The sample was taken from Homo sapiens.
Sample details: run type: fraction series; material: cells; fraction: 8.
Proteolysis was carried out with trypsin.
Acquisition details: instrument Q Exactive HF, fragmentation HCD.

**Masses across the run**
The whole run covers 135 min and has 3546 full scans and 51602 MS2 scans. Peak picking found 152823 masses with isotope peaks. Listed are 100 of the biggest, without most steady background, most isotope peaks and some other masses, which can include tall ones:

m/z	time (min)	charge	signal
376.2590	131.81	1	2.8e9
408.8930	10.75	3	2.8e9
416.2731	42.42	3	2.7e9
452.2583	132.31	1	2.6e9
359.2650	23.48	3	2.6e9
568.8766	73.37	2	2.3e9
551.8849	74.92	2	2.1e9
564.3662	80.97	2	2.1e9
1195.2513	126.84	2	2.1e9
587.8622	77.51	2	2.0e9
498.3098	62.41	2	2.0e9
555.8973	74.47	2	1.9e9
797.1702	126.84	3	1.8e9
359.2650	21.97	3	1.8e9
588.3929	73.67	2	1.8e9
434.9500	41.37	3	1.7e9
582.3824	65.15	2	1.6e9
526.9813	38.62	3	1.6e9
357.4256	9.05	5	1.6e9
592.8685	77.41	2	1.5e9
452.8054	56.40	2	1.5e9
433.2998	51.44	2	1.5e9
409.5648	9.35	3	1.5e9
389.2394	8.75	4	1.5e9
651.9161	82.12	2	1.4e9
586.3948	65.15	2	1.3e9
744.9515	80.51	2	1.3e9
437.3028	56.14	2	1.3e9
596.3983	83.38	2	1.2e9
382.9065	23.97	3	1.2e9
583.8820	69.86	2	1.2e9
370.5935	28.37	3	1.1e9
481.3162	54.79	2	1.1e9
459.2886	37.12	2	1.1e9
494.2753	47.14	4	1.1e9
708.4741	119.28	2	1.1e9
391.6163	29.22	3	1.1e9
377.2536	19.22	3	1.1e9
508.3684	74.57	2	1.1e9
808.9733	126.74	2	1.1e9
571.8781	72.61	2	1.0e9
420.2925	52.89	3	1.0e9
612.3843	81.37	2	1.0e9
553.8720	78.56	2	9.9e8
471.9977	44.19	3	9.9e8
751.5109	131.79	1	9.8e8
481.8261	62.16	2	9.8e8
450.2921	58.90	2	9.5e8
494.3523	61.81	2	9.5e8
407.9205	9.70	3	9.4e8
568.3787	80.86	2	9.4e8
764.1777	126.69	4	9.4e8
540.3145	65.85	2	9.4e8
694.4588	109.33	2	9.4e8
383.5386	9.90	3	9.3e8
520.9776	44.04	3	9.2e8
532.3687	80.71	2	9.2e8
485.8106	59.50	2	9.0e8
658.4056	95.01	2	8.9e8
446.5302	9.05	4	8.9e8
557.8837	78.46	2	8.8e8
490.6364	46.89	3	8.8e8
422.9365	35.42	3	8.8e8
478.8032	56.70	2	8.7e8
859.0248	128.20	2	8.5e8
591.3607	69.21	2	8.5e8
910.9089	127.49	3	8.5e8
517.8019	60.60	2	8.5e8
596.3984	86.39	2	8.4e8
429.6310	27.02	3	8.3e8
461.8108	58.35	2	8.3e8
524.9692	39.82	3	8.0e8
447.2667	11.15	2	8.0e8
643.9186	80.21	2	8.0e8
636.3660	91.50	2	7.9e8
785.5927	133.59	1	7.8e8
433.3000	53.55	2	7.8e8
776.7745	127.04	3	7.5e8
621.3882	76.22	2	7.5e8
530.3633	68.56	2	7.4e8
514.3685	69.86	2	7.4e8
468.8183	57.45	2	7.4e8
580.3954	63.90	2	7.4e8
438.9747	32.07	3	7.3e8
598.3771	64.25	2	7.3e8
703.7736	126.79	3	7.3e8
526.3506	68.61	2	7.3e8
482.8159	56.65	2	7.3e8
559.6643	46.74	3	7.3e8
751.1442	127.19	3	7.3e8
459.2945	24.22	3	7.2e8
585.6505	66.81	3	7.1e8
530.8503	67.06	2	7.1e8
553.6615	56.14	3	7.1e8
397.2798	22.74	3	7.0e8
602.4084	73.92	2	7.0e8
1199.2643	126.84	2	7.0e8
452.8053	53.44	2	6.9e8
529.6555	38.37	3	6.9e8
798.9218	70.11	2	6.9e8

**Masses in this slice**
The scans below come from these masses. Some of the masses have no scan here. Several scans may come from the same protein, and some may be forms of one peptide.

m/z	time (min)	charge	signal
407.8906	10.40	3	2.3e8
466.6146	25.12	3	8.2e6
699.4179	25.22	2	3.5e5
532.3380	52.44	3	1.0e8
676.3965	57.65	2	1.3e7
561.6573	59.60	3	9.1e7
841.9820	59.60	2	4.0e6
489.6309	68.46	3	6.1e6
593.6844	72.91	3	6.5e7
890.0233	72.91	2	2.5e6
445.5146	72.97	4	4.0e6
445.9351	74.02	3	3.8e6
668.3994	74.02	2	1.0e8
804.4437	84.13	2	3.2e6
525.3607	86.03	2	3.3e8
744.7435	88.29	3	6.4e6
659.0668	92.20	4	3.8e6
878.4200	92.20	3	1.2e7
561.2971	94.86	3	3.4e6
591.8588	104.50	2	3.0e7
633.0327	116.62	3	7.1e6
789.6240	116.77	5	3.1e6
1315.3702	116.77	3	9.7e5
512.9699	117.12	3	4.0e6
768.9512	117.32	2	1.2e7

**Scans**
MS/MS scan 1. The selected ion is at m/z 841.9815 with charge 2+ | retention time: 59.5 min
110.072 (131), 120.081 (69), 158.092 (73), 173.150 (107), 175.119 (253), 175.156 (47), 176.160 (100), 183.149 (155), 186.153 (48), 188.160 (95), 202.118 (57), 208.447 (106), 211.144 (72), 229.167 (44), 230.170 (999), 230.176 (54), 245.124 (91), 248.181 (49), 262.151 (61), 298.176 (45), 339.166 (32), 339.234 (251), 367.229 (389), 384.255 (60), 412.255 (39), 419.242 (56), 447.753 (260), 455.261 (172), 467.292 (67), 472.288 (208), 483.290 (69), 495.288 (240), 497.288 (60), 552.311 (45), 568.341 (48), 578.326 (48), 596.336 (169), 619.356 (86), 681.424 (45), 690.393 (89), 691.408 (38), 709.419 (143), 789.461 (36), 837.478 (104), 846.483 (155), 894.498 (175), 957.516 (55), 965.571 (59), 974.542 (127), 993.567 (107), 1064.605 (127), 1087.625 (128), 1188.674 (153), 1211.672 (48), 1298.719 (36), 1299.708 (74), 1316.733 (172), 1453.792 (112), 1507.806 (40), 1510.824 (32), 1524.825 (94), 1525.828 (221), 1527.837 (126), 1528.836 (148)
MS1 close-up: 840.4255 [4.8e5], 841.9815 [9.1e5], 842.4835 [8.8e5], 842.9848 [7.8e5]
Matches: {"[TMT6plex]-HQTLQGVAFPISR": "almost certain, 99%"}
Source protein: Twinfilin-1 (TWF1, Q12792)
Explained peaks:
| m/z | ion |
|---|---|
| 110.072 | Imm-H |
| 120.081 | Imm-F |
| 158.092 | y1-17 |
| 175.119 | y1 |
| 183.149 | int(PI-28) |
| 211.144 | int(PI) |
| 230.170 | tag ion |
| 245.124 | y2-17 |
| 262.151 | y2 |
| 298.176 | int(PIS) |
| 339.234 | a1 |
| 367.229 | b1 |
| 447.753 | b6^2 |
| 455.261 | y4-17 |
| 467.292 | a2 |
| 472.288 | y4 |
| 495.288 | b2 |
| 497.288 | b7^2 |
| 568.341 | a3 |
| 578.326 | b3-18 |
| 596.336 | b3 |
| 619.356 | y5 |
| 681.424 | a4 |
| 690.393 | y6 |
| 691.408 | b4-18 |
| 709.419 | b4 |
| 789.461 | y7 |
| 837.478 | b5 |
| 846.483 | y8 |
| 894.498 | b6 |
| 957.516 | y9-17 |
| 965.571 | a7 |
| 974.542 | y9 |
| 993.567 | b7 |
| 1064.605 | b8 |
| 1087.625 | y10 |
| 1188.674 | y11 |
| 1211.672 | b9 |
| 1298.719 | y12-18 |
| 1299.708 | y12-17 |
| 1316.733 | y12 |

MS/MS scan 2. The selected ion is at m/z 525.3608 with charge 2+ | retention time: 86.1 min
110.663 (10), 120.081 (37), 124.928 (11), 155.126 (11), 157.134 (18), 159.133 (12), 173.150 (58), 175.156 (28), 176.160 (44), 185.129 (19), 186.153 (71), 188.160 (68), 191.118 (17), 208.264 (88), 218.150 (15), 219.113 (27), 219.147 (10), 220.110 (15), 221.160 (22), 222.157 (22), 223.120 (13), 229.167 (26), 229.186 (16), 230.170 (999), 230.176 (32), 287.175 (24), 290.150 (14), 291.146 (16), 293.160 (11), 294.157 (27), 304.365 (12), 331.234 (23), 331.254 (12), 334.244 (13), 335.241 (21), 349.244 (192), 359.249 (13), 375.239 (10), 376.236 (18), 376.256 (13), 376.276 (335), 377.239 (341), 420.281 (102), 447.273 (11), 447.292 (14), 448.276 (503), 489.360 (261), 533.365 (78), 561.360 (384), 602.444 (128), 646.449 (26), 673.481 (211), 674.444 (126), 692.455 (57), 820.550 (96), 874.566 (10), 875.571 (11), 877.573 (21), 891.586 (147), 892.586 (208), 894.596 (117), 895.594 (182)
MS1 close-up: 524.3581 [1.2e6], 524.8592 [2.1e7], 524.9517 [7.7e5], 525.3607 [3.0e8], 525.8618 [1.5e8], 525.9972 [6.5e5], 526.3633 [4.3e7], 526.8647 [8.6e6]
Matches: unassigned

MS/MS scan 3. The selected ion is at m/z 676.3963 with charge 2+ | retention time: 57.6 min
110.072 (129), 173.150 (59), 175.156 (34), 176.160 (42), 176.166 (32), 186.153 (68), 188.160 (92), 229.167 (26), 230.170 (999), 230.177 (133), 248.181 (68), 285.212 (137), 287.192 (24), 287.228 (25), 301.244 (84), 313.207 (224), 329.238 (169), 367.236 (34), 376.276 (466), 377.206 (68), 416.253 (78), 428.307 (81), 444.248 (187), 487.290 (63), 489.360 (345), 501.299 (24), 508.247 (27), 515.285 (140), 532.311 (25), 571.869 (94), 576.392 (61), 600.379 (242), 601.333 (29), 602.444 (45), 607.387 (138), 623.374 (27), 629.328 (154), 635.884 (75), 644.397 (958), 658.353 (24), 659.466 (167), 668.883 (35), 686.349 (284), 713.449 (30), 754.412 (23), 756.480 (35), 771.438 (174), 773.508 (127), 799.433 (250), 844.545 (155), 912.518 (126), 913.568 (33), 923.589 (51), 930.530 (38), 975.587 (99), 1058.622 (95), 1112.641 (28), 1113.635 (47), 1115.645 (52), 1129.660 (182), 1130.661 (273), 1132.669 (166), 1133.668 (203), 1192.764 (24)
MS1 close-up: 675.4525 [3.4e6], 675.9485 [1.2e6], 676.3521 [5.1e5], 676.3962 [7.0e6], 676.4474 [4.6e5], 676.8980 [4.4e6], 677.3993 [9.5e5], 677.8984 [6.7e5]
Matches: {"[TMT6plex]-M[Oxidation]MANGILK[TMT6plex]": "almost certain, 99%"}
Source protein: Adenosylhomocysteinase (AHCY, P23526)
Explained peaks:
| m/z | ion |
|---|---|
| 230.170 | tag ion |
| 376.276 | y1 |
| 377.206 | b1 |
| 444.248 | b2-64 |
| 489.360 | y2 |
| 508.247 | b2 |
| 515.285 | b3-64 |
| 602.444 | y3 |
| 629.328 | b4-64 |
| 644.397 | parent-64^2 |
| 659.466 | y4 |
| 686.349 | b5-64 |
| 756.480 | y5-17 |
| 773.508 | y5 |
| 799.433 | b6-64 |
| 844.545 | y6 |
| 912.518 | b7-64 |
| 975.587 | y7 |

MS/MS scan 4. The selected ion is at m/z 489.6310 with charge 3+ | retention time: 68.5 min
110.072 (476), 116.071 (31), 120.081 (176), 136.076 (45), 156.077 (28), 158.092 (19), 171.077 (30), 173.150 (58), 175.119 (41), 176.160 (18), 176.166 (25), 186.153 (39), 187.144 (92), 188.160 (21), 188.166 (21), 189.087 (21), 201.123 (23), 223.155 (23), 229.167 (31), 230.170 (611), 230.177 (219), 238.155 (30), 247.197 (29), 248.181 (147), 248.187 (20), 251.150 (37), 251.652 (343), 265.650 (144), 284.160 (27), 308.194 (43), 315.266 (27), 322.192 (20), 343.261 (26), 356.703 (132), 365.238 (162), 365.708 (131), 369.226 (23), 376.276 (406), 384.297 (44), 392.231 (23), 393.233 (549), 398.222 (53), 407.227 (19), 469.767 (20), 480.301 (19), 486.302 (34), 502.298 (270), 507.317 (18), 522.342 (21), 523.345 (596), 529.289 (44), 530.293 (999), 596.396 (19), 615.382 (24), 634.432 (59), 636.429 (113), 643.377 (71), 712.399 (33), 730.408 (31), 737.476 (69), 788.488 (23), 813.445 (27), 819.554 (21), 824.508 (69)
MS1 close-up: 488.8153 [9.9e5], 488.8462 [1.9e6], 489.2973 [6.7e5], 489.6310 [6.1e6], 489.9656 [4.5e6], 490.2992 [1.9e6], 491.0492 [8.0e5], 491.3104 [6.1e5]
Matches: {"[TMT6plex]-YHISTIFK[TMT6plex]": "almost certain, 99%"}
Source protein: Ubiquitin conjugation factor E4 B (UBE4B, O95155)
Explained peaks:
| m/z | ion |
|---|---|
| 110.072 | Imm-H |
| 120.081 | Imm-F |
| 136.076 | Imm-Y |
| 171.077 | int(ST-18) |
| 189.087 | int(ST) |
| 201.123 | int(IS) |
| 223.155 | int(HI-28) |
| 230.170 | tag ion |
| 251.150 | int(HI) |
| 265.650 | b2^2 |
| 322.192 | b3^2 |
| 356.703 | b4-18^2 |
| 365.238 | a1 |
| 365.708 | b4^2 |
| 376.276 | y1 |
| 393.233 | b1 |
| 407.227 | b5-18^2 |
| 502.298 | a2 |
| 523.345 | y2 |
| 530.293 | b2 |
| 615.382 | a3 |
| 636.429 | y3 |
| 643.377 | b3 |
| 712.399 | b4-18 |
| 730.408 | b4 |
| 737.476 | y4 |
| 813.445 | b5-18 |
| 824.508 | y5 |

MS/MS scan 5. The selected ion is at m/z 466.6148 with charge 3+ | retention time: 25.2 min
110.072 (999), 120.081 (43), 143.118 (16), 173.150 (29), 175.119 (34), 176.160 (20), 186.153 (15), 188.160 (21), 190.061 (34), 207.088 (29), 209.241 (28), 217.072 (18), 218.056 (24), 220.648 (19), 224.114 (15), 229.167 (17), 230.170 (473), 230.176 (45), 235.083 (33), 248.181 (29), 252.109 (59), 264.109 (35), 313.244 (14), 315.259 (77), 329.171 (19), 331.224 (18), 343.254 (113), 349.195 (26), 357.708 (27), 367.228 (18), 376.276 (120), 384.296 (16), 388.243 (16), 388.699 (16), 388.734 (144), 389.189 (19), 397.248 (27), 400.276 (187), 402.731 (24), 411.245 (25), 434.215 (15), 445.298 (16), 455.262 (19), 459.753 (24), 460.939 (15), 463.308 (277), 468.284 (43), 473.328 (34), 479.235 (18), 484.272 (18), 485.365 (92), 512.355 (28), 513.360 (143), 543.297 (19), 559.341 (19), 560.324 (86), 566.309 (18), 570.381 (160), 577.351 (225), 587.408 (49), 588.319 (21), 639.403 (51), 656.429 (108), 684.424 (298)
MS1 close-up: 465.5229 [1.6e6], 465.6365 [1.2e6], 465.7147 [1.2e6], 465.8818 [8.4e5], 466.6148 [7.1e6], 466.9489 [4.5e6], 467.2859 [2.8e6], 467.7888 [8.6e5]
Matches: {"[TMT6plex]-IGIGNHNSK[TMT6plex]": "almost certain, 99%"}
Source protein: RNA polymerase-associated protein RTF1 homolog (RTF1, Q92541)
Explained peaks:
| m/z | ion |
|---|---|
| 110.072 | Imm-H |
| 224.114 | int(NH-28) |
| 230.170 | tag ion |
| 252.109 | int(NH) |
| 315.259 | a1 |
| 343.254 | b1 |
| 349.195 | y4-17^2 |
| 357.708 | y4^2 |
| 376.276 | y1 |
| 400.276 | b2 |
| 402.731 | b6-17^2 |
| 411.245 | b6^2 |
| 445.298 | y2-18 |
| 459.753 | b7-17^2 |
| 460.939 | parent-17^3 |
| 463.308 | y2 |
| 485.365 | a3 |
| 513.360 | b3 |
| 559.341 | y3-18 |
| 560.324 | y3-17 |
| 570.381 | b4 |
| 577.351 | y3 |
| 656.429 | a5 |
| 684.424 | b5 |

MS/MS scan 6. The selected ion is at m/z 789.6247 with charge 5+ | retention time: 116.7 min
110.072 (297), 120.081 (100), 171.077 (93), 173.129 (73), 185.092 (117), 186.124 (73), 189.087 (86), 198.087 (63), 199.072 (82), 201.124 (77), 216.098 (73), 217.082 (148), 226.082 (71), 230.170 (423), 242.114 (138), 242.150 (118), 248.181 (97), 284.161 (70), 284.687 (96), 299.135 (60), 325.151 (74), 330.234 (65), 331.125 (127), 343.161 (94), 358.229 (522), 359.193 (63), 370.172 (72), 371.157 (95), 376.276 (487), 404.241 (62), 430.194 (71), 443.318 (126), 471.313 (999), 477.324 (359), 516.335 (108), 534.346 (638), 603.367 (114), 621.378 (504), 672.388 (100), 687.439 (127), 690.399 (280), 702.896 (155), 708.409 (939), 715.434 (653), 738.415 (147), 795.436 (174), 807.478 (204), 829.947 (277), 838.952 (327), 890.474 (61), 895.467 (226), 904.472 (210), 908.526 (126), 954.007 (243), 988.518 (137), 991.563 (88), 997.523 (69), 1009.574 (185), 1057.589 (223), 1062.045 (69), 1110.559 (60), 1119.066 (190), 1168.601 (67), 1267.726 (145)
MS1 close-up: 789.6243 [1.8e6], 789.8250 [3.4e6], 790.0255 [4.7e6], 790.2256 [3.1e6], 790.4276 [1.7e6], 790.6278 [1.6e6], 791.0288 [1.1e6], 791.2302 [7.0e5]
Matches: {"[TMT6plex]-QIPFPSGTPLHANSMVSENVIQSTAVTTVSSGTK[TMT6plex]": "almost certain, 99%"}
Source protein: Aminoacyl tRNA synthase complex-interacting multifunctional protein 1 (AIMP1, Q12904)
Explained peaks:
| m/z | ion |
|---|---|
| 110.072 | Imm-H |
| 120.081 | Imm-F |
| 171.077 | int(ST-18) |
| 173.129 | int(VT-28) |
| 185.092 | int(PS) |
| 189.087 | int(ST) |
| 198.087 | int(QS-18) |
| 199.072 | int(SE-18) |
| 201.124 | int(VT) |
| 216.098 | int(QS) |
| 217.082 | int(SE) |
| 230.170 | tag ion |
| 242.114 | int(PSG) |
| 242.150 | int(IQ) |
| 325.151 | int(ENV-18) |
| 330.234 | a1 |
| 331.125 | int(SEN) |
| 343.161 | int(ENV) |
| 358.229 | b1 |
| 359.193 | int(STAV) |
| 376.276 | y1 |
| 404.241 | y6^2 |
| 430.194 | int(VSEN) |
| 443.318 | a2 |
| 471.313 | b2 |
| 477.324 | y2 |
| 516.335 | y3-18 |
| 534.346 | y3 |
| 603.367 | y4-18 |
| 621.378 | y4 |
| 687.439 | a4 |
| 690.399 | y5-18 |
| 702.896 | b11^2 |
| 708.409 | y5 |
| 715.434 | b4 |
| 738.415 | b12^2 |
| 795.436 | b13^2 |
| 807.478 | y6 |
| 829.947 | b14-18^2 |
| 838.952 | b14^2 |
| 895.467 | b15-18^2 |
| 904.472 | b15^2 |
| 908.526 | y7 |
| 954.007 | b16^2 |
| 988.518 | b17-18^2 |
| 991.563 | y8-18 |
| 997.523 | b17^2 |
| 1009.574 | y8 |
| 1057.589 | b8 |
| 1062.045 | b18^2 |
| 1110.559 | b19-17^2 |
| 1119.066 | b19^2 |
| 1168.601 | b20^2 |
| 1267.726 | b10 |

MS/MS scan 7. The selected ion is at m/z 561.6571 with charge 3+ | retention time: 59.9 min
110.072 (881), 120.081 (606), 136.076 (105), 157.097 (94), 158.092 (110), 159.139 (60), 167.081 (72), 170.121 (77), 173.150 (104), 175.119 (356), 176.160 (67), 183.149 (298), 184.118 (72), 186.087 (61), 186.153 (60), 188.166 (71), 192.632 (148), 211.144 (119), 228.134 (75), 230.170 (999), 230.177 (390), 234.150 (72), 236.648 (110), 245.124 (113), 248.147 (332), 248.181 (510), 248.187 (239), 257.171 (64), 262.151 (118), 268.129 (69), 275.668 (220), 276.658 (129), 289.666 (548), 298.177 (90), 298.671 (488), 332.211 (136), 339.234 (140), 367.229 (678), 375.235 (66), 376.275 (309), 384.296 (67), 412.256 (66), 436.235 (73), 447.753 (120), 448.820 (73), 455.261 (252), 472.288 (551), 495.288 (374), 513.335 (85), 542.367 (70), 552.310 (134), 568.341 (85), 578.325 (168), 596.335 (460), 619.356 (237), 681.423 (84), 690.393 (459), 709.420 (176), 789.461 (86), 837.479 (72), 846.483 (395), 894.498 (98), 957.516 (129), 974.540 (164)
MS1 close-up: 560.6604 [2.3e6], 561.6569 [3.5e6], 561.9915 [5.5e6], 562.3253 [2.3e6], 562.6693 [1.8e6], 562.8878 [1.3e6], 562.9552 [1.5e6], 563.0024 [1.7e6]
The same neutral mass as scan 1, at another charge and at about the same time. Shared peaks include that scan's y1, y2, y4, y5, y6, y7, y8 and y9.
Matches: {"[TMT6plex]-HQTLQGVAFPISR": "almost certain, 99%"}
Source protein: Twinfilin-1 (TWF1, Q12792)
Explained peaks:
| m/z | ion |
|---|---|
| 110.072 | Imm-H |
| 120.081 | Imm-F |
| 157.097 | int(GV) |
| 158.092 | y1-17 |
| 175.119 | y1 |
| 183.149 | int(PI-28) |
| 184.118 | b1^2 |
| 186.087 | int(QG) |
| 211.144 | int(PI) |
| 228.134 | y4-17^2 |
| 230.170 | tag ion |
| 236.648 | y4^2 |
| 245.124 | y2-17 |
| 248.147 | b2^2 |
| 262.151 | y2 |
| 289.666 | b3-18^2 |
| 298.177 | int(PIS) |
| 298.671 | b3^2 |
| 339.234 | a1 |
| 367.229 | b1 |
| 375.235 | y3 |
| 447.753 | b6^2 |
| 455.261 | y4-17 |
| 472.288 | y4 |
| 495.288 | b2 |
| 568.341 | a3 |
| 578.325 | b3-18 |
| 596.335 | b3 |
| 619.356 | y5 |
| 681.423 | a4 |
| 690.393 | y6 |
| 709.420 | b4 |
| 789.461 | y7 |
| 837.479 | b5 |
| 846.483 | y8 |
| 894.498 | b6 |
| 957.516 | y9-17 |
| 974.540 | y9 |

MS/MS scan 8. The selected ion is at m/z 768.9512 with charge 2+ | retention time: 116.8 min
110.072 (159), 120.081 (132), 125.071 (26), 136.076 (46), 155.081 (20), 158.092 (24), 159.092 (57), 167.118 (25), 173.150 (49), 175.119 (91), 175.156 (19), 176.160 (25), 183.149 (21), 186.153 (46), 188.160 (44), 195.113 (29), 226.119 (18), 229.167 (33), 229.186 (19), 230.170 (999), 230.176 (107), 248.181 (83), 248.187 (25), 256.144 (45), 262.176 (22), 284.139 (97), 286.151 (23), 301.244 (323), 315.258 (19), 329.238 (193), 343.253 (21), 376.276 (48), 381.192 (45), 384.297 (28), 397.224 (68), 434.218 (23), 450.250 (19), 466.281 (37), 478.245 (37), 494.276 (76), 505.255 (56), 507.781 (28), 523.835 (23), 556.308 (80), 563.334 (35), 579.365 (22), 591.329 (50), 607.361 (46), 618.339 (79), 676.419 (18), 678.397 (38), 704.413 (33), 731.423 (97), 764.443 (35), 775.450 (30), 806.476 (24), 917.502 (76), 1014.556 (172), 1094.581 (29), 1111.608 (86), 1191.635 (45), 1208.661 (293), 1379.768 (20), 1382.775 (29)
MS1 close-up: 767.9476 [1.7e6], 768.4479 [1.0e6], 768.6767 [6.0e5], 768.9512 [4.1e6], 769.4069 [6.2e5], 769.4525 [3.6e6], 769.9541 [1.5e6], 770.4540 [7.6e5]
Matches: {"[TMT6plex]-VPPPWLIAMQR": "almost certain, 99%"}
Source protein: Splicing factor 3B subunit 2 (SF3B2, Q13435)
Explained peaks:
| m/z | ion |
|---|---|
| 158.092 | y1-17 |
| 159.092 | Imm-W |
| 175.119 | y1 |
| 230.170 | tag ion |
| 286.151 | y2-17 |
| 301.244 | a1 |
| 329.238 | b1 |
| 381.192 | int(PPW) |
| 397.224 | int(PWL) |
| 434.218 | y3 |
| 478.245 | int(PPPW) |
| 494.276 | int(PPWL) |
| 505.255 | y4 |
| 507.781 | y8^2 |
| 556.308 | y9^2 |
| 591.329 | int(PPPWL) |
| 607.361 | int(PPWLI) |
| 618.339 | y5 |
| 678.397 | int(PPWLIA) |
| 704.413 | int(PPPWLI) |
| 731.423 | y6 |
| 806.476 | b5 |
| 917.502 | y7 |
| 1014.556 | y8 |
| 1094.581 | y9-17 |
| 1111.608 | y9 |
| 1191.635 | y10-17 |
| 1208.661 | y10 |

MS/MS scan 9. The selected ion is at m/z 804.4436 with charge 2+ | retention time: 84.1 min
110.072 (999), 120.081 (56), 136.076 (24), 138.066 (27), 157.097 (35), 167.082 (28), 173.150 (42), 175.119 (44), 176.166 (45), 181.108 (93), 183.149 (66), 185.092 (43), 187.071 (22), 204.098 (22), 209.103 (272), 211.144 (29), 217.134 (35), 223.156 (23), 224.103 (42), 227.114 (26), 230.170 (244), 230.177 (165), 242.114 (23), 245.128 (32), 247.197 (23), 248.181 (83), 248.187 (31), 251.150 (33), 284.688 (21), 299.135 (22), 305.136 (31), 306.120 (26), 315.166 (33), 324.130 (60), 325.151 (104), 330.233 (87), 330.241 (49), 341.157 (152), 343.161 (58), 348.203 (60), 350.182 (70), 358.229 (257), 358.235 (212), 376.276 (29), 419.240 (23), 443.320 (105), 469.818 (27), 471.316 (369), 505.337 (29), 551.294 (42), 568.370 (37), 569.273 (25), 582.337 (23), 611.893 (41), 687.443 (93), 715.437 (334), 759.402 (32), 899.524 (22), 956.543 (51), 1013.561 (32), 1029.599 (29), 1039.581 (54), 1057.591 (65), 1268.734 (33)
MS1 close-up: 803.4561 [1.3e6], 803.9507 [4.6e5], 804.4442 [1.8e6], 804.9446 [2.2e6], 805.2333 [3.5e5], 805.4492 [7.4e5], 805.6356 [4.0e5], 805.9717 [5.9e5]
Relative to scan 6, this peptide measures about 2336.21 Da lighter. Recurring here: scan 6's b1, b2, b4 and b8.
Matches: {"[TMT6plex]-QIPFPSGTPLHAN": "almost certain, 99%"}
Source protein: Aminoacyl tRNA synthase complex-interacting multifunctional protein 1 (AIMP1, Q12904)
Explained peaks:
| m/z | ion |
|---|---|
| 110.072 | Imm-H |
| 120.081 | Imm-F |
| 157.097 | int(PS-28) |
| 167.082 | int(PS-18) |
| 181.108 | int(HA-28) |
| 183.149 | int(IP-28) |
| 185.092 | int(PS) |
| 187.071 | y2-17 |
| 204.098 | y2 |
| 209.103 | int(HA) |
| 211.144 | int(IP) |
| 217.134 | int(PF-28) |
| 223.156 | int(LH-28) |
| 224.103 | int(PSG-18) |
| 230.170 | tag ion |
| 242.114 | int(PSG) |
| 245.128 | int(PF) |
| 251.150 | int(LH) |
| 324.130 | y3-17 |
| 330.233 | a1 |
| 341.157 | y3 |
| 343.161 | int(PSGT) |
| 348.203 | int(PLH) |
| 358.229 | b1 |
| 419.240 | int(PLHA) |
| 443.320 | a2 |
| 471.316 | b2 |
| 551.294 | y5 |
| 568.370 | b3 |
| 687.443 | a4 |
| 715.437 | b4 |
| 899.524 | b6 |
| 956.543 | b7 |
| 1029.599 | a8 |
| 1039.581 | b8-18 |
| 1057.591 | b8 |

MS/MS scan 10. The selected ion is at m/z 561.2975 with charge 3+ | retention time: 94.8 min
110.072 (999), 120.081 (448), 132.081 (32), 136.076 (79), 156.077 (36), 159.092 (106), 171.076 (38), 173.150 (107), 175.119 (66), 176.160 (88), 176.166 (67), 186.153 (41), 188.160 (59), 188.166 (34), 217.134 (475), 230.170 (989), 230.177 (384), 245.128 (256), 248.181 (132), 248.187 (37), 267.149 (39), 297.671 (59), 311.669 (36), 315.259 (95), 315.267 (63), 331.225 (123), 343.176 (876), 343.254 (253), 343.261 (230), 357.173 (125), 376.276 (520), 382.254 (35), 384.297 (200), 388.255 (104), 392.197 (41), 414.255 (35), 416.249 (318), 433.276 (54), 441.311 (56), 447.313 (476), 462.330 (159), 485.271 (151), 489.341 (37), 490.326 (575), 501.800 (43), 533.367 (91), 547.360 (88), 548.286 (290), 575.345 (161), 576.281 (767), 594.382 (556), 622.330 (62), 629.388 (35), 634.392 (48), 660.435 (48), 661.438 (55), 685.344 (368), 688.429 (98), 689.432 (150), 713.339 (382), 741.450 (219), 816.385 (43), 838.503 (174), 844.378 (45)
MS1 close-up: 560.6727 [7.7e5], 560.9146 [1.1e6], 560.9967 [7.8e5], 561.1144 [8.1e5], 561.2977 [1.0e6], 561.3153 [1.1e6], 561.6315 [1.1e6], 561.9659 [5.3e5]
Matches: {"[TMT6plex]-WC[Carbamidomethyl]HMPFFAK[TMT6plex]": "almost certain, 99%"}
Source protein: RNA polymerase-associated protein RTF1 homolog (RTF1, Q92541)
Explained peaks:
| m/z | ion |
|---|---|
| 110.072 | Imm-H |
| 120.081 | Imm-F |
| 159.092 | Imm-W |
| 217.134 | int(PF-28) |
| 230.170 | tag ion |
| 245.128 | int(PF) |
| 357.173 | b3^2 |
| 376.276 | y1 |
| 388.255 | a1 |
| 392.197 | int(PFF) |
| 416.249 | b1 |
| 447.313 | y2 |
| 485.271 | y6^2 |
| 548.286 | a2 |
| 576.281 | b2 |
| 594.382 | y3 |
| 685.344 | a3 |
| 713.339 | b3 |
| 741.450 | y4 |
| 816.385 | a4 |
| 838.503 | y5 |
| 844.378 | b4 |

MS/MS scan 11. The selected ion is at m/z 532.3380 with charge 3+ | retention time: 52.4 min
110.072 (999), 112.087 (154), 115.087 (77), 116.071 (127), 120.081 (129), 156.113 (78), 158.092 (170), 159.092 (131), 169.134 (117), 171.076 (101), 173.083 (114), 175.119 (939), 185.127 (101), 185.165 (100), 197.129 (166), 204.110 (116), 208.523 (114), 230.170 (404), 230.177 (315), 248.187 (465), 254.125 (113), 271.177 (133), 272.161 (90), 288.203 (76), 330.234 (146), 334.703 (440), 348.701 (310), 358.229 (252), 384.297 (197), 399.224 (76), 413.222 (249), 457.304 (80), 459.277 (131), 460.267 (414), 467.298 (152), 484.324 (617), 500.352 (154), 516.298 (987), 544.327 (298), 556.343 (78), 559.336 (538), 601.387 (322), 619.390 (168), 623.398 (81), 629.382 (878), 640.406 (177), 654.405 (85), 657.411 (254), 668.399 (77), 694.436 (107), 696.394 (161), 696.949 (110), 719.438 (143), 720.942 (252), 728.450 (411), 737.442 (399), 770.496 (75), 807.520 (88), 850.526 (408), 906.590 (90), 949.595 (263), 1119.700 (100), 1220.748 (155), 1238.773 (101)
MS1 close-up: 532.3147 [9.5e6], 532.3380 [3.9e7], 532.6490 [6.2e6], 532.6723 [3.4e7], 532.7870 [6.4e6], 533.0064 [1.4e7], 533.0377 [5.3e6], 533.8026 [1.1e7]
Matches: {"[TMT6plex]-QTGIVLNRPVLR": "almost certain, 99%"}
Source protein: Splicing factor 3B subunit 2 (SF3B2, Q13435)
Explained peaks:
| m/z | ion |
|---|---|
| 112.087 | Imm-R-17 |
| 158.092 | y1-17 |
| 169.134 | int(PV-28) |
| 175.119 | y1 |
| 197.129 | int(PV) |
| 230.170 | tag ion |
| 271.177 | y2-17 |
| 272.161 | int(TGI) |
| 288.203 | y2 |
| 330.234 | a1 |
| 358.229 | b1 |
| 459.277 | b2 |
| 467.298 | y4-17 |
| 484.324 | y4 |
| 516.298 | b3 |
| 556.343 | b8^2 |
| 601.387 | a4 |
| 619.390 | y11^2 |
| 623.398 | y5-17 |
| 629.382 | b4 |
| 654.405 | b10^2 |
| 728.450 | b5 |
| 737.442 | y6-17 |
| 850.526 | y7-17 |
| 949.595 | y8-17 |
| 1119.700 | y10-17 |
| 1220.748 | y11-17 |

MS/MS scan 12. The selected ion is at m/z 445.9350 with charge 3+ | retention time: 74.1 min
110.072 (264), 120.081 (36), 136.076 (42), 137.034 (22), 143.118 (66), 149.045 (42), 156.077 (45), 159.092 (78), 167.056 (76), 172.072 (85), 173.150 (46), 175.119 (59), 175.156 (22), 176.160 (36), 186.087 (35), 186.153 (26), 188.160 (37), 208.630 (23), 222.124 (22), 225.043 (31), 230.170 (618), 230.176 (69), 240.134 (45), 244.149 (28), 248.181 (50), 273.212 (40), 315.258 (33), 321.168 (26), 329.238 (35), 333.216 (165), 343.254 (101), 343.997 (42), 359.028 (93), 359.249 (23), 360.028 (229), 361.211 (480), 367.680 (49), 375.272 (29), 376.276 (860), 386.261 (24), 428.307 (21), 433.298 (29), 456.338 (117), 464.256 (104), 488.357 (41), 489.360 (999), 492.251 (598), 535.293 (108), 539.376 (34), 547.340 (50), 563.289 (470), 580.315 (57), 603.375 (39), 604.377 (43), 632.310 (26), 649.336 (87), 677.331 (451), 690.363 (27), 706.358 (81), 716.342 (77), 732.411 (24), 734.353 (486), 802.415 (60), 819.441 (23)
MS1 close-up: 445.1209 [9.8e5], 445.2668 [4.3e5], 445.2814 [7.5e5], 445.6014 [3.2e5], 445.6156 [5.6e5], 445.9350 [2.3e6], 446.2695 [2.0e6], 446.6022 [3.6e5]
Relative to scan 3, this peptide measures about 15.99 Da lighter. Shared peaks include that scan's y1 and y2. Moved by the same mass: scan 3's b1 to 361.211, b2 to 492.251.
Matches: {"[TMT6plex]-MMANGILK[TMT6plex]": "almost certain, 99%"}
Source protein: Adenosylhomocysteinase (AHCY, P23526)
Explained peaks:
| m/z | ion |
|---|---|
| 172.072 | int(NG) |
| 186.087 | int(AN) |
| 230.170 | tag ion |
| 333.216 | a1 |
| 359.249 | y1-17 |
| 361.211 | b1 |
| 376.276 | y1 |
| 464.256 | a2 |
| 489.360 | y2 |
| 492.251 | b2 |
| 535.293 | a3 |
| 563.289 | b3 |
| 649.336 | a4 |
| 677.331 | b4 |
| 706.358 | a5 |
| 716.342 | b5-18 |
| 734.353 | b5 |

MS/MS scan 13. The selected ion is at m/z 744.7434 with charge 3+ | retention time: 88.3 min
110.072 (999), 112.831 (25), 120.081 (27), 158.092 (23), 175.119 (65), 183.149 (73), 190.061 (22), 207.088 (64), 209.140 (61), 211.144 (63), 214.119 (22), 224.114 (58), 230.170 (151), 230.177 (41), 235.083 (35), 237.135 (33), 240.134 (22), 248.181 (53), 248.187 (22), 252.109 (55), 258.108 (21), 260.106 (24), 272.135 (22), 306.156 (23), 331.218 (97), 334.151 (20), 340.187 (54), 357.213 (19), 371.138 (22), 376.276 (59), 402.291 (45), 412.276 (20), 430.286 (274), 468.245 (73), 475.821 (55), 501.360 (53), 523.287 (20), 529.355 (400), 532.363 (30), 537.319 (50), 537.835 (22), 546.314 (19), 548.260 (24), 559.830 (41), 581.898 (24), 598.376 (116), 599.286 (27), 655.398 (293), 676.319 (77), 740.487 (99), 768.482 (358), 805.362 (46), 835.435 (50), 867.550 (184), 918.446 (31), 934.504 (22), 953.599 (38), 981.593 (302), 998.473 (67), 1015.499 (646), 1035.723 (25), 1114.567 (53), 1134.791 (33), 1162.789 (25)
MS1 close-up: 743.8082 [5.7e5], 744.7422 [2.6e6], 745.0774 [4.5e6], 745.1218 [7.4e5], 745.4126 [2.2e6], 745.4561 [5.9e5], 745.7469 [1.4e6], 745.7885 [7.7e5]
Matches: {"[TMT6plex]-TVVS[Dehydrated]GLVNHVPLEQMQNR": "highly likely, 90%"}
Source protein: Aminoacyl tRNA synthase complex-interacting multifunctional protein 1 (AIMP1, Q12904)
Explained peaks:
| m/z | ion |
|---|---|
| 110.072 | Imm-H |
| 158.092 | y1-17 |
| 175.119 | y1 |
| 183.149 | int(PL-28) |
| 209.140 | int(HV-28) |
| 211.144 | int(PL) |
| 214.119 | int(VN) |
| 224.114 | int(NH-28) |
| 230.170 | tag ion |
| 237.135 | int(HV) |
| 240.134 | int(S[Dehydrated]GL) |
| 252.109 | int(NH) |
| 258.108 | int(EQ) |
| 260.106 | int(QM) |
| 272.135 | y2-17 |
| 331.218 | b1 |
| 340.187 | int(PLE) |
| 402.291 | a2 |
| 412.276 | b2-18 |
| 430.286 | b2 |
| 468.245 | int(PLEQ) |
| 501.360 | a3 |
| 529.355 | b3 |
| 548.260 | y4 |
| 559.830 | b9^2 |
| 598.376 | b4 |
| 599.286 | int(PLEQM) |
| 655.398 | b5 |
| 676.319 | y5 |
| 740.487 | a6 |
| 768.482 | b6 |
| 805.362 | y6 |
| 867.550 | b7 |
| 918.446 | y7 |
| 953.599 | a8 |
| 981.593 | b8 |
| 998.473 | y8-17 |
| 1015.499 | y8 |
| 1114.567 | y9 |

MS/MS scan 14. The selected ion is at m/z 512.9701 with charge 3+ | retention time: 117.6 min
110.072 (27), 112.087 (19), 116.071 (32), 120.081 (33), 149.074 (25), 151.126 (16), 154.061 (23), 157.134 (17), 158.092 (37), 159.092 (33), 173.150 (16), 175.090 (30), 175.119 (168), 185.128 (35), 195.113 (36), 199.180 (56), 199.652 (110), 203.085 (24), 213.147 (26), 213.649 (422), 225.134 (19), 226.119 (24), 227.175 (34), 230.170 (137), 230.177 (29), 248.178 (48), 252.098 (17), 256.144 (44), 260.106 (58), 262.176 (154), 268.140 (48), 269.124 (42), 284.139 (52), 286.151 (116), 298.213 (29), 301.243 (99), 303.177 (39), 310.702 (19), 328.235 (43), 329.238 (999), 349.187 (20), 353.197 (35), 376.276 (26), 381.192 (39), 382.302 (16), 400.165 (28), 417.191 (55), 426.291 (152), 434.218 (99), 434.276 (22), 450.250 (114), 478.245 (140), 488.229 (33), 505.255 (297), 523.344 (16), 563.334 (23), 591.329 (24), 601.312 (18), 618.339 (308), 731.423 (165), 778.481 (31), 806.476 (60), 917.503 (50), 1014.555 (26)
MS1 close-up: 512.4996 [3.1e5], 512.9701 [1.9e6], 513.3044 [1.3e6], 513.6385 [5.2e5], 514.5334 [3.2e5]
The same neutral mass as scan 8, at another charge. Shared peaks include scan 8's b5, y1, y3, y4, y5, y6, y7 and y8.
Matches: {"[TMT6plex]-VPPPWLIAMQR": "almost certain, 99%"}
Source protein: Splicing factor 3B subunit 2 (SF3B2, Q13435)
Explained peaks:
| m/z | ion |
|---|---|
| 112.087 | Imm-R-17 |
| 157.134 | int(IA-28) |
| 158.092 | y1-17 |
| 159.092 | Imm-W |
| 175.090 | int(AM-28) |
| 175.119 | y1 |
| 185.128 | int(IA) |
| 195.113 | int(PP) |
| 199.180 | int(LI-28) |
| 203.085 | int(AM) |
| 227.175 | int(LI) |
| 230.170 | tag ion |
| 256.144 | int(PW-28) |
| 260.106 | int(MQ) |
| 284.139 | int(PW) |
| 286.151 | y2-17 |
| 298.213 | int(LIA) |
| 301.243 | a1 |
| 303.177 | y2 |
| 329.238 | b1 |
| 381.192 | int(PPW) |
| 417.191 | y3-17 |
| 426.291 | b2 |
| 434.218 | y3 |
| 478.245 | int(PPPW) |
| 488.229 | y4-17 |
| 505.255 | y4 |
| 523.344 | b3 |
| 591.329 | int(PPPWL) |
| 601.312 | y5-17 |
| 618.339 | y5 |
| 731.423 | y6 |
| 778.481 | a5 |
| 806.476 | b5 |
| 917.503 | y7 |
| 1014.555 | y8 |

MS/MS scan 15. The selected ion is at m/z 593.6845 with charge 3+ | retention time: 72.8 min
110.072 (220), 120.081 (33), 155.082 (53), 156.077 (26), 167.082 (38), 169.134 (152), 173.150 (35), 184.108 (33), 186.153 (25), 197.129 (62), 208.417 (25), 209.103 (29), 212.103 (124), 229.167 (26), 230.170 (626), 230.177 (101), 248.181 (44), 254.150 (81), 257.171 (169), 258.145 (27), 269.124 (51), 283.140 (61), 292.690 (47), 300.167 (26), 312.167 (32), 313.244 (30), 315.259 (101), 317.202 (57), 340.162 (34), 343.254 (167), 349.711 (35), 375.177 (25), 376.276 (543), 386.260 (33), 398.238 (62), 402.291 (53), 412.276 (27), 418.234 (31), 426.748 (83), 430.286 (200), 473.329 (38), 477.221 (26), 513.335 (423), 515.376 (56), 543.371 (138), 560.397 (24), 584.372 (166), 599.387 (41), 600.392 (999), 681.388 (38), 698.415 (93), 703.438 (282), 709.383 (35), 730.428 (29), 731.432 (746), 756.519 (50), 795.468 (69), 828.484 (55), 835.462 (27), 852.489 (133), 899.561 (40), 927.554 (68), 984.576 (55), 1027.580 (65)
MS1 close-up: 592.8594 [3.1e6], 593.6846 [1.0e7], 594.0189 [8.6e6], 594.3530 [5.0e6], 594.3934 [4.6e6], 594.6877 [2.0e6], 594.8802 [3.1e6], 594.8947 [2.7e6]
Matches: {"[TMT6plex]-ISLGMPVGPNAHK[TMT6plex]": "almost certain, 99%"}
Source protein: Splicing factor 3B subunit 2 (SF3B2, Q13435)
Explained peaks:
| m/z | ion |
|---|---|
| 110.072 | Imm-H |
| 155.082 | int(GP) |
| 169.134 | int(PV-28) |
| 184.108 | int(PN-28) |
| 197.129 | int(PV) |
| 209.103 | int(AH) |
| 212.103 | int(PN) |
| 230.170 | tag ion |
| 254.150 | int(PVG) |
| 257.171 | y2^2 |
| 258.145 | int(SLG) |
| 269.124 | int(GPN) |
| 283.140 | int(PNA) |
| 292.690 | y3^2 |
| 315.259 | a1 |
| 340.162 | int(GPNA) |
| 343.254 | b1 |
| 349.711 | y4^2 |
| 376.276 | y1 |
| 398.238 | y5^2 |
| 402.291 | a2 |
| 412.276 | b2-18 |
| 418.234 | y6-17^2 |
| 426.748 | y6^2 |
| 430.286 | b2 |
| 513.335 | y2 |
| 515.376 | a3 |
| 543.371 | b3 |
| 584.372 | y3 |
| 600.392 | b4 |
| 681.388 | y4-17 |
| 698.415 | y4 |
| 703.438 | a5 |
| 731.432 | b5 |
| 795.468 | y5 |
| 828.484 | b6 |
| 835.462 | y6-17 |
| 852.489 | y6 |
| 899.561 | a7 |
| 927.554 | b7 |
| 984.576 | b8 |

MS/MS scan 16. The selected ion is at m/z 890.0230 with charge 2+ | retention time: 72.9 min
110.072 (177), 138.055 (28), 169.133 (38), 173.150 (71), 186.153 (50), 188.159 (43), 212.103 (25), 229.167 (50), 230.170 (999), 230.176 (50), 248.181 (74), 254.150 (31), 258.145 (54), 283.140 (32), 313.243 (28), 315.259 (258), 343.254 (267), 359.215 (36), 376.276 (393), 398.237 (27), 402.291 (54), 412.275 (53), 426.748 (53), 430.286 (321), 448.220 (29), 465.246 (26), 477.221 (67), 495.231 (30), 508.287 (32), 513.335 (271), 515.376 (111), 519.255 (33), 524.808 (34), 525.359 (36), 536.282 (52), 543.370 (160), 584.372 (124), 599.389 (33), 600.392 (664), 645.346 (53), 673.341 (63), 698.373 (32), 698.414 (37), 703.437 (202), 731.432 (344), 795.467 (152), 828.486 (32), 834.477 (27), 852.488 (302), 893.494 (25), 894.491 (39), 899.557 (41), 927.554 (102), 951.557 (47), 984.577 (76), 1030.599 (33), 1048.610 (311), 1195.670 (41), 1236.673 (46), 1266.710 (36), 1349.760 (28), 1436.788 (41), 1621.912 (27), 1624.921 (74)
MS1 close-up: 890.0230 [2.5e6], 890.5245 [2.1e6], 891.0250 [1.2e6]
Same neutral mass as scan 15, in a different charge state and at about the same time. The peaks in common include that scan's b8, y1, y2, y3, y4, y5, y6 and y6^2.
Matches: {"[TMT6plex]-ISLGMPVGPNAHK[TMT6plex]": "almost certain, 99%"}
Source protein: Splicing factor 3B subunit 2 (SF3B2, Q13435)
Explained peaks:
| m/z | ion |
|---|---|
| 110.072 | Imm-H |
| 212.103 | int(PN) |
| 230.170 | tag ion |
| 254.150 | int(PVG) |
| 258.145 | int(SLG) |
| 283.140 | int(PNA) |
| 315.259 | a1 |
| 343.254 | b1 |
| 376.276 | y1 |
| 402.291 | a2 |
| 412.275 | b2-18 |
| 426.748 | y6^2 |
| 430.286 | b2 |
| 465.246 | int(PVGPN) |
| 513.335 | y2 |
| 515.376 | a3 |
| 524.808 | y8^2 |
| 525.359 | b3-18 |
| 536.282 | int(PVGPNA) |
| 543.370 | b3 |
| 584.372 | y3 |
| 600.392 | b4 |
| 698.414 | y4 |
| 703.437 | a5 |
| 731.432 | b5 |
| 795.467 | y5 |
| 828.486 | b6 |
| 852.488 | y6 |
| 899.557 | a7 |
| 927.554 | b7 |
| 951.557 | y7 |
| 984.577 | b8 |
| 1048.610 | y8 |
| 1195.670 | b10 |
| 1236.673 | y10 |
| 1266.710 | b11 |
| 1349.760 | y11 |
| 1436.788 | y12 |

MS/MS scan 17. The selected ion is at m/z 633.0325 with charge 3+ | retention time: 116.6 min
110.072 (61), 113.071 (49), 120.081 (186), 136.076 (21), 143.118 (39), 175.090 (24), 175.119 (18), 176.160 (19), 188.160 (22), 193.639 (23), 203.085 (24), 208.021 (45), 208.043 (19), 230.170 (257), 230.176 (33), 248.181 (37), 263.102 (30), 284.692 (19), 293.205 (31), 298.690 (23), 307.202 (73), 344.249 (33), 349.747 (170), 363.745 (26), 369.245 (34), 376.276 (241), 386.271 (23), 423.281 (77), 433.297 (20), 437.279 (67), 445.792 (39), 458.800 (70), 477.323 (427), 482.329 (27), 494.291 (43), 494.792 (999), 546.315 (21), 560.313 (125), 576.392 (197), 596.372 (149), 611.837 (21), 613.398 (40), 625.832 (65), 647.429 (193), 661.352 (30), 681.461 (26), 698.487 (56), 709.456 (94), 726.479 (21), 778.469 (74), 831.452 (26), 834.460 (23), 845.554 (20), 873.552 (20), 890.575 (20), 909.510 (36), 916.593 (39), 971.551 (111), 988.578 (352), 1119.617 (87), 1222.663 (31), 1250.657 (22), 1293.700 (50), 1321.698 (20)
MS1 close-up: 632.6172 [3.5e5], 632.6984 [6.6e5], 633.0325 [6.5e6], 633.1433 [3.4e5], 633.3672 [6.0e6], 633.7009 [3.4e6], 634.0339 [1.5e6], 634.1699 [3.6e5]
Matches: {"[TMT6plex]-RLNIFDMMAVTK[TMT6plex]": "almost certain, 99%"}
Source protein: Small ribosomal subunit protein mS31 (MRPS31, Q92665)
Explained peaks:
| m/z | ion |
|---|---|
| 120.081 | Imm-F |
| 175.090 | int(MA-28) |
| 193.639 | b1^2 |
| 203.085 | int(MA) |
| 230.170 | tag ion |
| 263.102 | int(FD) |
| 298.690 | b3-17^2 |
| 307.202 | b3^2 |
| 363.745 | b4^2 |
| 376.276 | y1 |
| 386.271 | b1 |
| 437.279 | b5^2 |
| 477.323 | y2 |
| 482.329 | b2-17 |
| 494.792 | b6^2 |
| 560.313 | b7^2 |
| 576.392 | y3 |
| 596.372 | b3-17 |
| 613.398 | b3 |
| 625.832 | b8^2 |
| 647.429 | y4 |
| 661.352 | b9^2 |
| 698.487 | a4 |
| 709.456 | b4-17 |
| 726.479 | b4 |
| 778.469 | y5 |
| 845.554 | a5 |
| 873.552 | b5 |
| 909.510 | y6 |
| 971.551 | b6-17 |
| 988.578 | b6 |
| 1119.617 | b7 |
| 1222.663 | a8 |
| 1250.657 | b8 |
| 1293.700 | a9 |
| 1321.698 | b9 |

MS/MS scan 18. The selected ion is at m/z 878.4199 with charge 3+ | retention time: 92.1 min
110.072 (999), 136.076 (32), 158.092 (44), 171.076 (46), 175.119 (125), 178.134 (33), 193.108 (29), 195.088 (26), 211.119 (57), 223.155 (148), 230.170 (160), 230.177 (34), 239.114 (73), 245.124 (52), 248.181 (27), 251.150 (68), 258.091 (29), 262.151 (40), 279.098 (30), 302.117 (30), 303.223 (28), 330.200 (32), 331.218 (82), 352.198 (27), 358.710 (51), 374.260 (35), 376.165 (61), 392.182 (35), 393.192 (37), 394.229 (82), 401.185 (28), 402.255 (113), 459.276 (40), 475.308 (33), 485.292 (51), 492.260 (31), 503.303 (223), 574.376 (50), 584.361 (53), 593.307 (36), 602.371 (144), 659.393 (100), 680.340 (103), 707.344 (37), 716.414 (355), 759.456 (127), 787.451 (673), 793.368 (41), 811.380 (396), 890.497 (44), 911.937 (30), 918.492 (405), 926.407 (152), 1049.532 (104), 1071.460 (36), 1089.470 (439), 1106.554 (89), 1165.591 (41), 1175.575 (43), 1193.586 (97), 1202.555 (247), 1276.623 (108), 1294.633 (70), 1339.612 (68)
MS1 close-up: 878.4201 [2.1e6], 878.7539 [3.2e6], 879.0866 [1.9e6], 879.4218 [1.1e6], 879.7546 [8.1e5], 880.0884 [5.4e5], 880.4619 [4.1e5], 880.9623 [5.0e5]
Matches: {"[TMT6plex]-TATVGGAMMGSTHIYDMSTVMSR": "almost certain, 99%"}
Source protein: Splicing factor 3B subunit 2 (SF3B2, Q13435)
Explained peaks:
| m/z | ion |
|---|---|
| 110.072 | Imm-H |
| 136.076 | Imm-Y |
| 158.092 | y1-17 |
| 175.119 | y1 |
| 211.119 | int(TH-28) |
| 223.155 | int(HI-28) |
| 230.170 | tag ion |
| 239.114 | int(TH) |
| 245.124 | y2-17 |
| 251.150 | int(HI) |
| 262.151 | y2 |
| 279.098 | int(YD) |
| 303.223 | a1 |
| 331.218 | b1 |
| 352.198 | int(THI) |
| 374.260 | a2 |
| 376.165 | y3-17 |
| 392.182 | int(IYD) |
| 393.192 | y3 |
| 402.255 | b2 |
| 475.308 | a3 |
| 485.292 | b3-18 |
| 492.260 | y4 |
| 503.303 | b3 |
| 574.376 | a4 |
| 584.361 | b4-18 |
| 593.307 | y5 |
| 602.371 | b4 |
| 659.393 | b5 |
| 680.340 | y6 |
| 707.344 | b13-18^2 |
| 716.414 | b6 |
| 759.456 | a7 |
| 787.451 | b7 |
| 793.368 | y7-18 |
| 811.380 | y7 |
| 890.497 | a8 |
| 911.937 | b16^2 |
| 918.492 | b8 |
| 926.407 | y8 |
| 1049.532 | b9 |
| 1071.460 | y9-18 |
| 1089.470 | y9 |
| 1106.554 | b10 |
| 1165.591 | a11 |
| 1175.575 | b11-18 |
| 1193.586 | b11 |
| 1202.555 | y10 |
| 1276.623 | b12-18 |
| 1294.633 | b12 |
| 1339.612 | y11 |

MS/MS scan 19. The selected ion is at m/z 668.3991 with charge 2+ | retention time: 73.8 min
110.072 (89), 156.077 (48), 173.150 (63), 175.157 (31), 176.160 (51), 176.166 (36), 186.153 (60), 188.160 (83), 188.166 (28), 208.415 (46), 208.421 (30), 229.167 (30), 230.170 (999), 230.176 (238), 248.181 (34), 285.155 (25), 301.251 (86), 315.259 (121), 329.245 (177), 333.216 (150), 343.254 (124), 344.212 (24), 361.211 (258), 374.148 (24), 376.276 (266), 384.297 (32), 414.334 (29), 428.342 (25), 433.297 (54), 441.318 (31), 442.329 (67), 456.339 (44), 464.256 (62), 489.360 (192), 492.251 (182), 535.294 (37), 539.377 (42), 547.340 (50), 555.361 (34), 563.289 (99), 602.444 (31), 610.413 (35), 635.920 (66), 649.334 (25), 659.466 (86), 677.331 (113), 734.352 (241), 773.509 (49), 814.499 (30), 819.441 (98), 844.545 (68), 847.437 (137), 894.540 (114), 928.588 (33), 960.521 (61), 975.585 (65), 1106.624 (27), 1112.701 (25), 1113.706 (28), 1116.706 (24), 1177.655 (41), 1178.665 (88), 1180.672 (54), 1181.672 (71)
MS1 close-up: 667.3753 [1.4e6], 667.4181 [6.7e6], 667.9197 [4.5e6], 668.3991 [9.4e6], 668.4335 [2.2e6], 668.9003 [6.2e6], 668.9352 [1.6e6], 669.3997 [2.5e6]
Same neutral mass as scan 12, in a different charge state and at about the same time. The peaks in common include that scan's b1, b2, b3, b4, b5, y1 and y2.
Matches: {"[TMT6plex]-MMANGILK[TMT6plex]": "almost certain, 99%"}
Source protein: Adenosylhomocysteinase (AHCY, P23526)
Explained peaks:
| m/z | ion |
|---|---|
| 230.170 | tag ion |
| 285.155 | int(NGI) |
| 333.216 | a1 |
| 361.211 | b1 |
| 374.148 | int(MANG) |
| 376.276 | y1 |
| 464.256 | a2 |
| 489.360 | y2 |
| 492.251 | b2 |
| 535.294 | a3 |
| 563.289 | b3 |
| 602.444 | y3 |
| 649.334 | a4 |
| 659.466 | y4 |
| 677.331 | b4 |
| 734.352 | b5 |
| 773.509 | y5 |
| 819.441 | a6 |
| 844.545 | y6 |
| 847.437 | b6 |
| 960.521 | b7 |
| 975.585 | y7 |

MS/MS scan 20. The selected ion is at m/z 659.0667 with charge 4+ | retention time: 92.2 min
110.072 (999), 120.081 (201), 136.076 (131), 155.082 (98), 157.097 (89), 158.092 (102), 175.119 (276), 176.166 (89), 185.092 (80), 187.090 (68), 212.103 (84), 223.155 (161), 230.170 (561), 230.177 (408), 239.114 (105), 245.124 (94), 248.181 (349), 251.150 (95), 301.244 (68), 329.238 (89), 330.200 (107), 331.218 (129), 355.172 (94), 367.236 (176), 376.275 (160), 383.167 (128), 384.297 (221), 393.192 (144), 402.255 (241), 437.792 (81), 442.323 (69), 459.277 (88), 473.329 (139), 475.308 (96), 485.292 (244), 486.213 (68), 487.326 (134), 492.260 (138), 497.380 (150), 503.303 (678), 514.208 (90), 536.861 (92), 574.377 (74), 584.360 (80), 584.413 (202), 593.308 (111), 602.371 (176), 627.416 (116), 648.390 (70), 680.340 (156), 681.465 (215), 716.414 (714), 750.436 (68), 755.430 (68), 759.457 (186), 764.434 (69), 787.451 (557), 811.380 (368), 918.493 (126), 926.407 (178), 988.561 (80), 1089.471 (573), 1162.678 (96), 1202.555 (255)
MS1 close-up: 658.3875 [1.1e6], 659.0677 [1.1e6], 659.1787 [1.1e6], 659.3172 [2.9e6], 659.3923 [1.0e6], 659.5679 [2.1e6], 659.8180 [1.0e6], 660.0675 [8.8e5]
The same neutral mass as scan 18, at another charge and at about the same time. Recurring here: scan 18's y3, y4, y5, y6, y7, y8, y9 and y10.
Matches: {"[TMT6plex]-TATVGGAMMGSTHIYDMSTVMSR": "almost certain, 99%"}
Source protein: Splicing factor 3B subunit 2 (SF3B2, Q13435)
Explained peaks:
| m/z | ion |
|---|---|
| 110.072 | Imm-H |
| 136.076 | Imm-Y |
| 157.097 | int(VG) |
| 158.092 | y1-17 |
| 175.119 | y1 |
| 223.155 | int(HI-28) |
| 230.170 | tag ion |
| 239.114 | int(TH) |
| 245.124 | y2-17 |
| 251.150 | int(HI) |
| 331.218 | b1 |
| 383.167 | int(GSTH) |
| 393.192 | y3 |
| 402.255 | b2 |
| 475.308 | a3 |
| 485.292 | b3-18 |
| 492.260 | y4 |
| 503.303 | b3 |
| 574.377 | a4 |
| 584.360 | b4-18 |
| 593.308 | y5 |
| 602.371 | b4 |
| 680.340 | y6 |
| 716.414 | b6 |
| 759.457 | a7 |
| 787.451 | b7 |
| 811.380 | y7 |
| 918.493 | b8 |
| 926.407 | y8 |
| 1089.471 | y9 |
| 1202.555 | y10 |

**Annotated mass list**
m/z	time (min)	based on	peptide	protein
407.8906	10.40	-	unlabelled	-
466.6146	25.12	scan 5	[TMT6plex]-IGIGNHNSK[TMT6plex]	RTF1
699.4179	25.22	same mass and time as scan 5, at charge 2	[TMT6plex]-IGIGNHNSK[TMT6plex]	RTF1
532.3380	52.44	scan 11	[TMT6plex]-QTGIVLNRPVLR	SF3B2
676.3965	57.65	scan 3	[TMT6plex]-M[Oxidation]MANGILK[TMT6plex]	AHCY
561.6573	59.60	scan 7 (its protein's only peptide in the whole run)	[TMT6plex]-HQTLQGVAFPISR	TWF1 (rests on one peptide)
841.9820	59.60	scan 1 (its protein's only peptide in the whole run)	[TMT6plex]-HQTLQGVAFPISR	TWF1 (rests on one peptide)
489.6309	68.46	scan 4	[TMT6plex]-YHISTIFK[TMT6plex]	UBE4B
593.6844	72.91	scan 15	[TMT6plex]-ISLGMPVGPNAHK[TMT6plex]	SF3B2
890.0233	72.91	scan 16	[TMT6plex]-ISLGMPVGPNAHK[TMT6plex]	SF3B2
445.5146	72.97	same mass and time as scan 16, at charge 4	[TMT6plex]-ISLGMPVGPNAHK[TMT6plex]	SF3B2
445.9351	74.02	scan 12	[TMT6plex]-MMANGILK[TMT6plex]	AHCY
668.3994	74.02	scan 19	[TMT6plex]-MMANGILK[TMT6plex]	AHCY
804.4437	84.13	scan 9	[TMT6plex]-QIPFPSGTPLHAN	AIMP1
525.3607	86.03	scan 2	unlabelled	-
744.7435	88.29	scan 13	[TMT6plex]-TVVS[Dehydrated]GLVNHVPLEQMQNR	AIMP1
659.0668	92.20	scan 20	[TMT6plex]-TATVGGAMMGSTHIYDMSTVMSR	SF3B2
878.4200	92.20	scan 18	[TMT6plex]-TATVGGAMMGSTHIYDMSTVMSR	SF3B2
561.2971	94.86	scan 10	[TMT6plex]-WC[Carbamidomethyl]HMPFFAK[TMT6plex]	RTF1
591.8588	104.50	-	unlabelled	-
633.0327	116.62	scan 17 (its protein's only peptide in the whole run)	[TMT6plex]-RLNIFDMMAVTK[TMT6plex]	MRPS31 (rests on one peptide)
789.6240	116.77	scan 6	[TMT6plex]-QIPFPSGTPLHANSMVSENVIQSTAVTTVSSGTK[TMT6plex]	AIMP1
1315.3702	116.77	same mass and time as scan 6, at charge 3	[TMT6plex]-QIPFPSGTPLHANSMVSENVIQSTAVTTVSSGTK[TMT6plex]	AIMP1
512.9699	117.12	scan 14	[TMT6plex]-VPPPWLIAMQR	SF3B2
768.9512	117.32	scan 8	[TMT6plex]-VPPPWLIAMQR	SF3B2

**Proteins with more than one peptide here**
- Scans 5 and 10: 2 peptides of RNA polymerase-associated protein RTF1 homolog (RTF1, Q92541). These scans cover residues 372-380 and 389-397 of its 710 residues.
- Scans 6, 9 and 13: 3 peptides of Aminoacyl tRNA synthase complex-interacting multifunctional protein 1 (AIMP1, Q12904). These scans cover residues 77-110 and 188-205 of its 312 residues.
- Scans 8, 11, 14, 15, 16, 18 and 20: 4 peptides of Splicing factor 3B subunit 2 (SF3B2, Q13435). These scans cover residues 60-71, 615-638 and 792-814 of its 895 residues.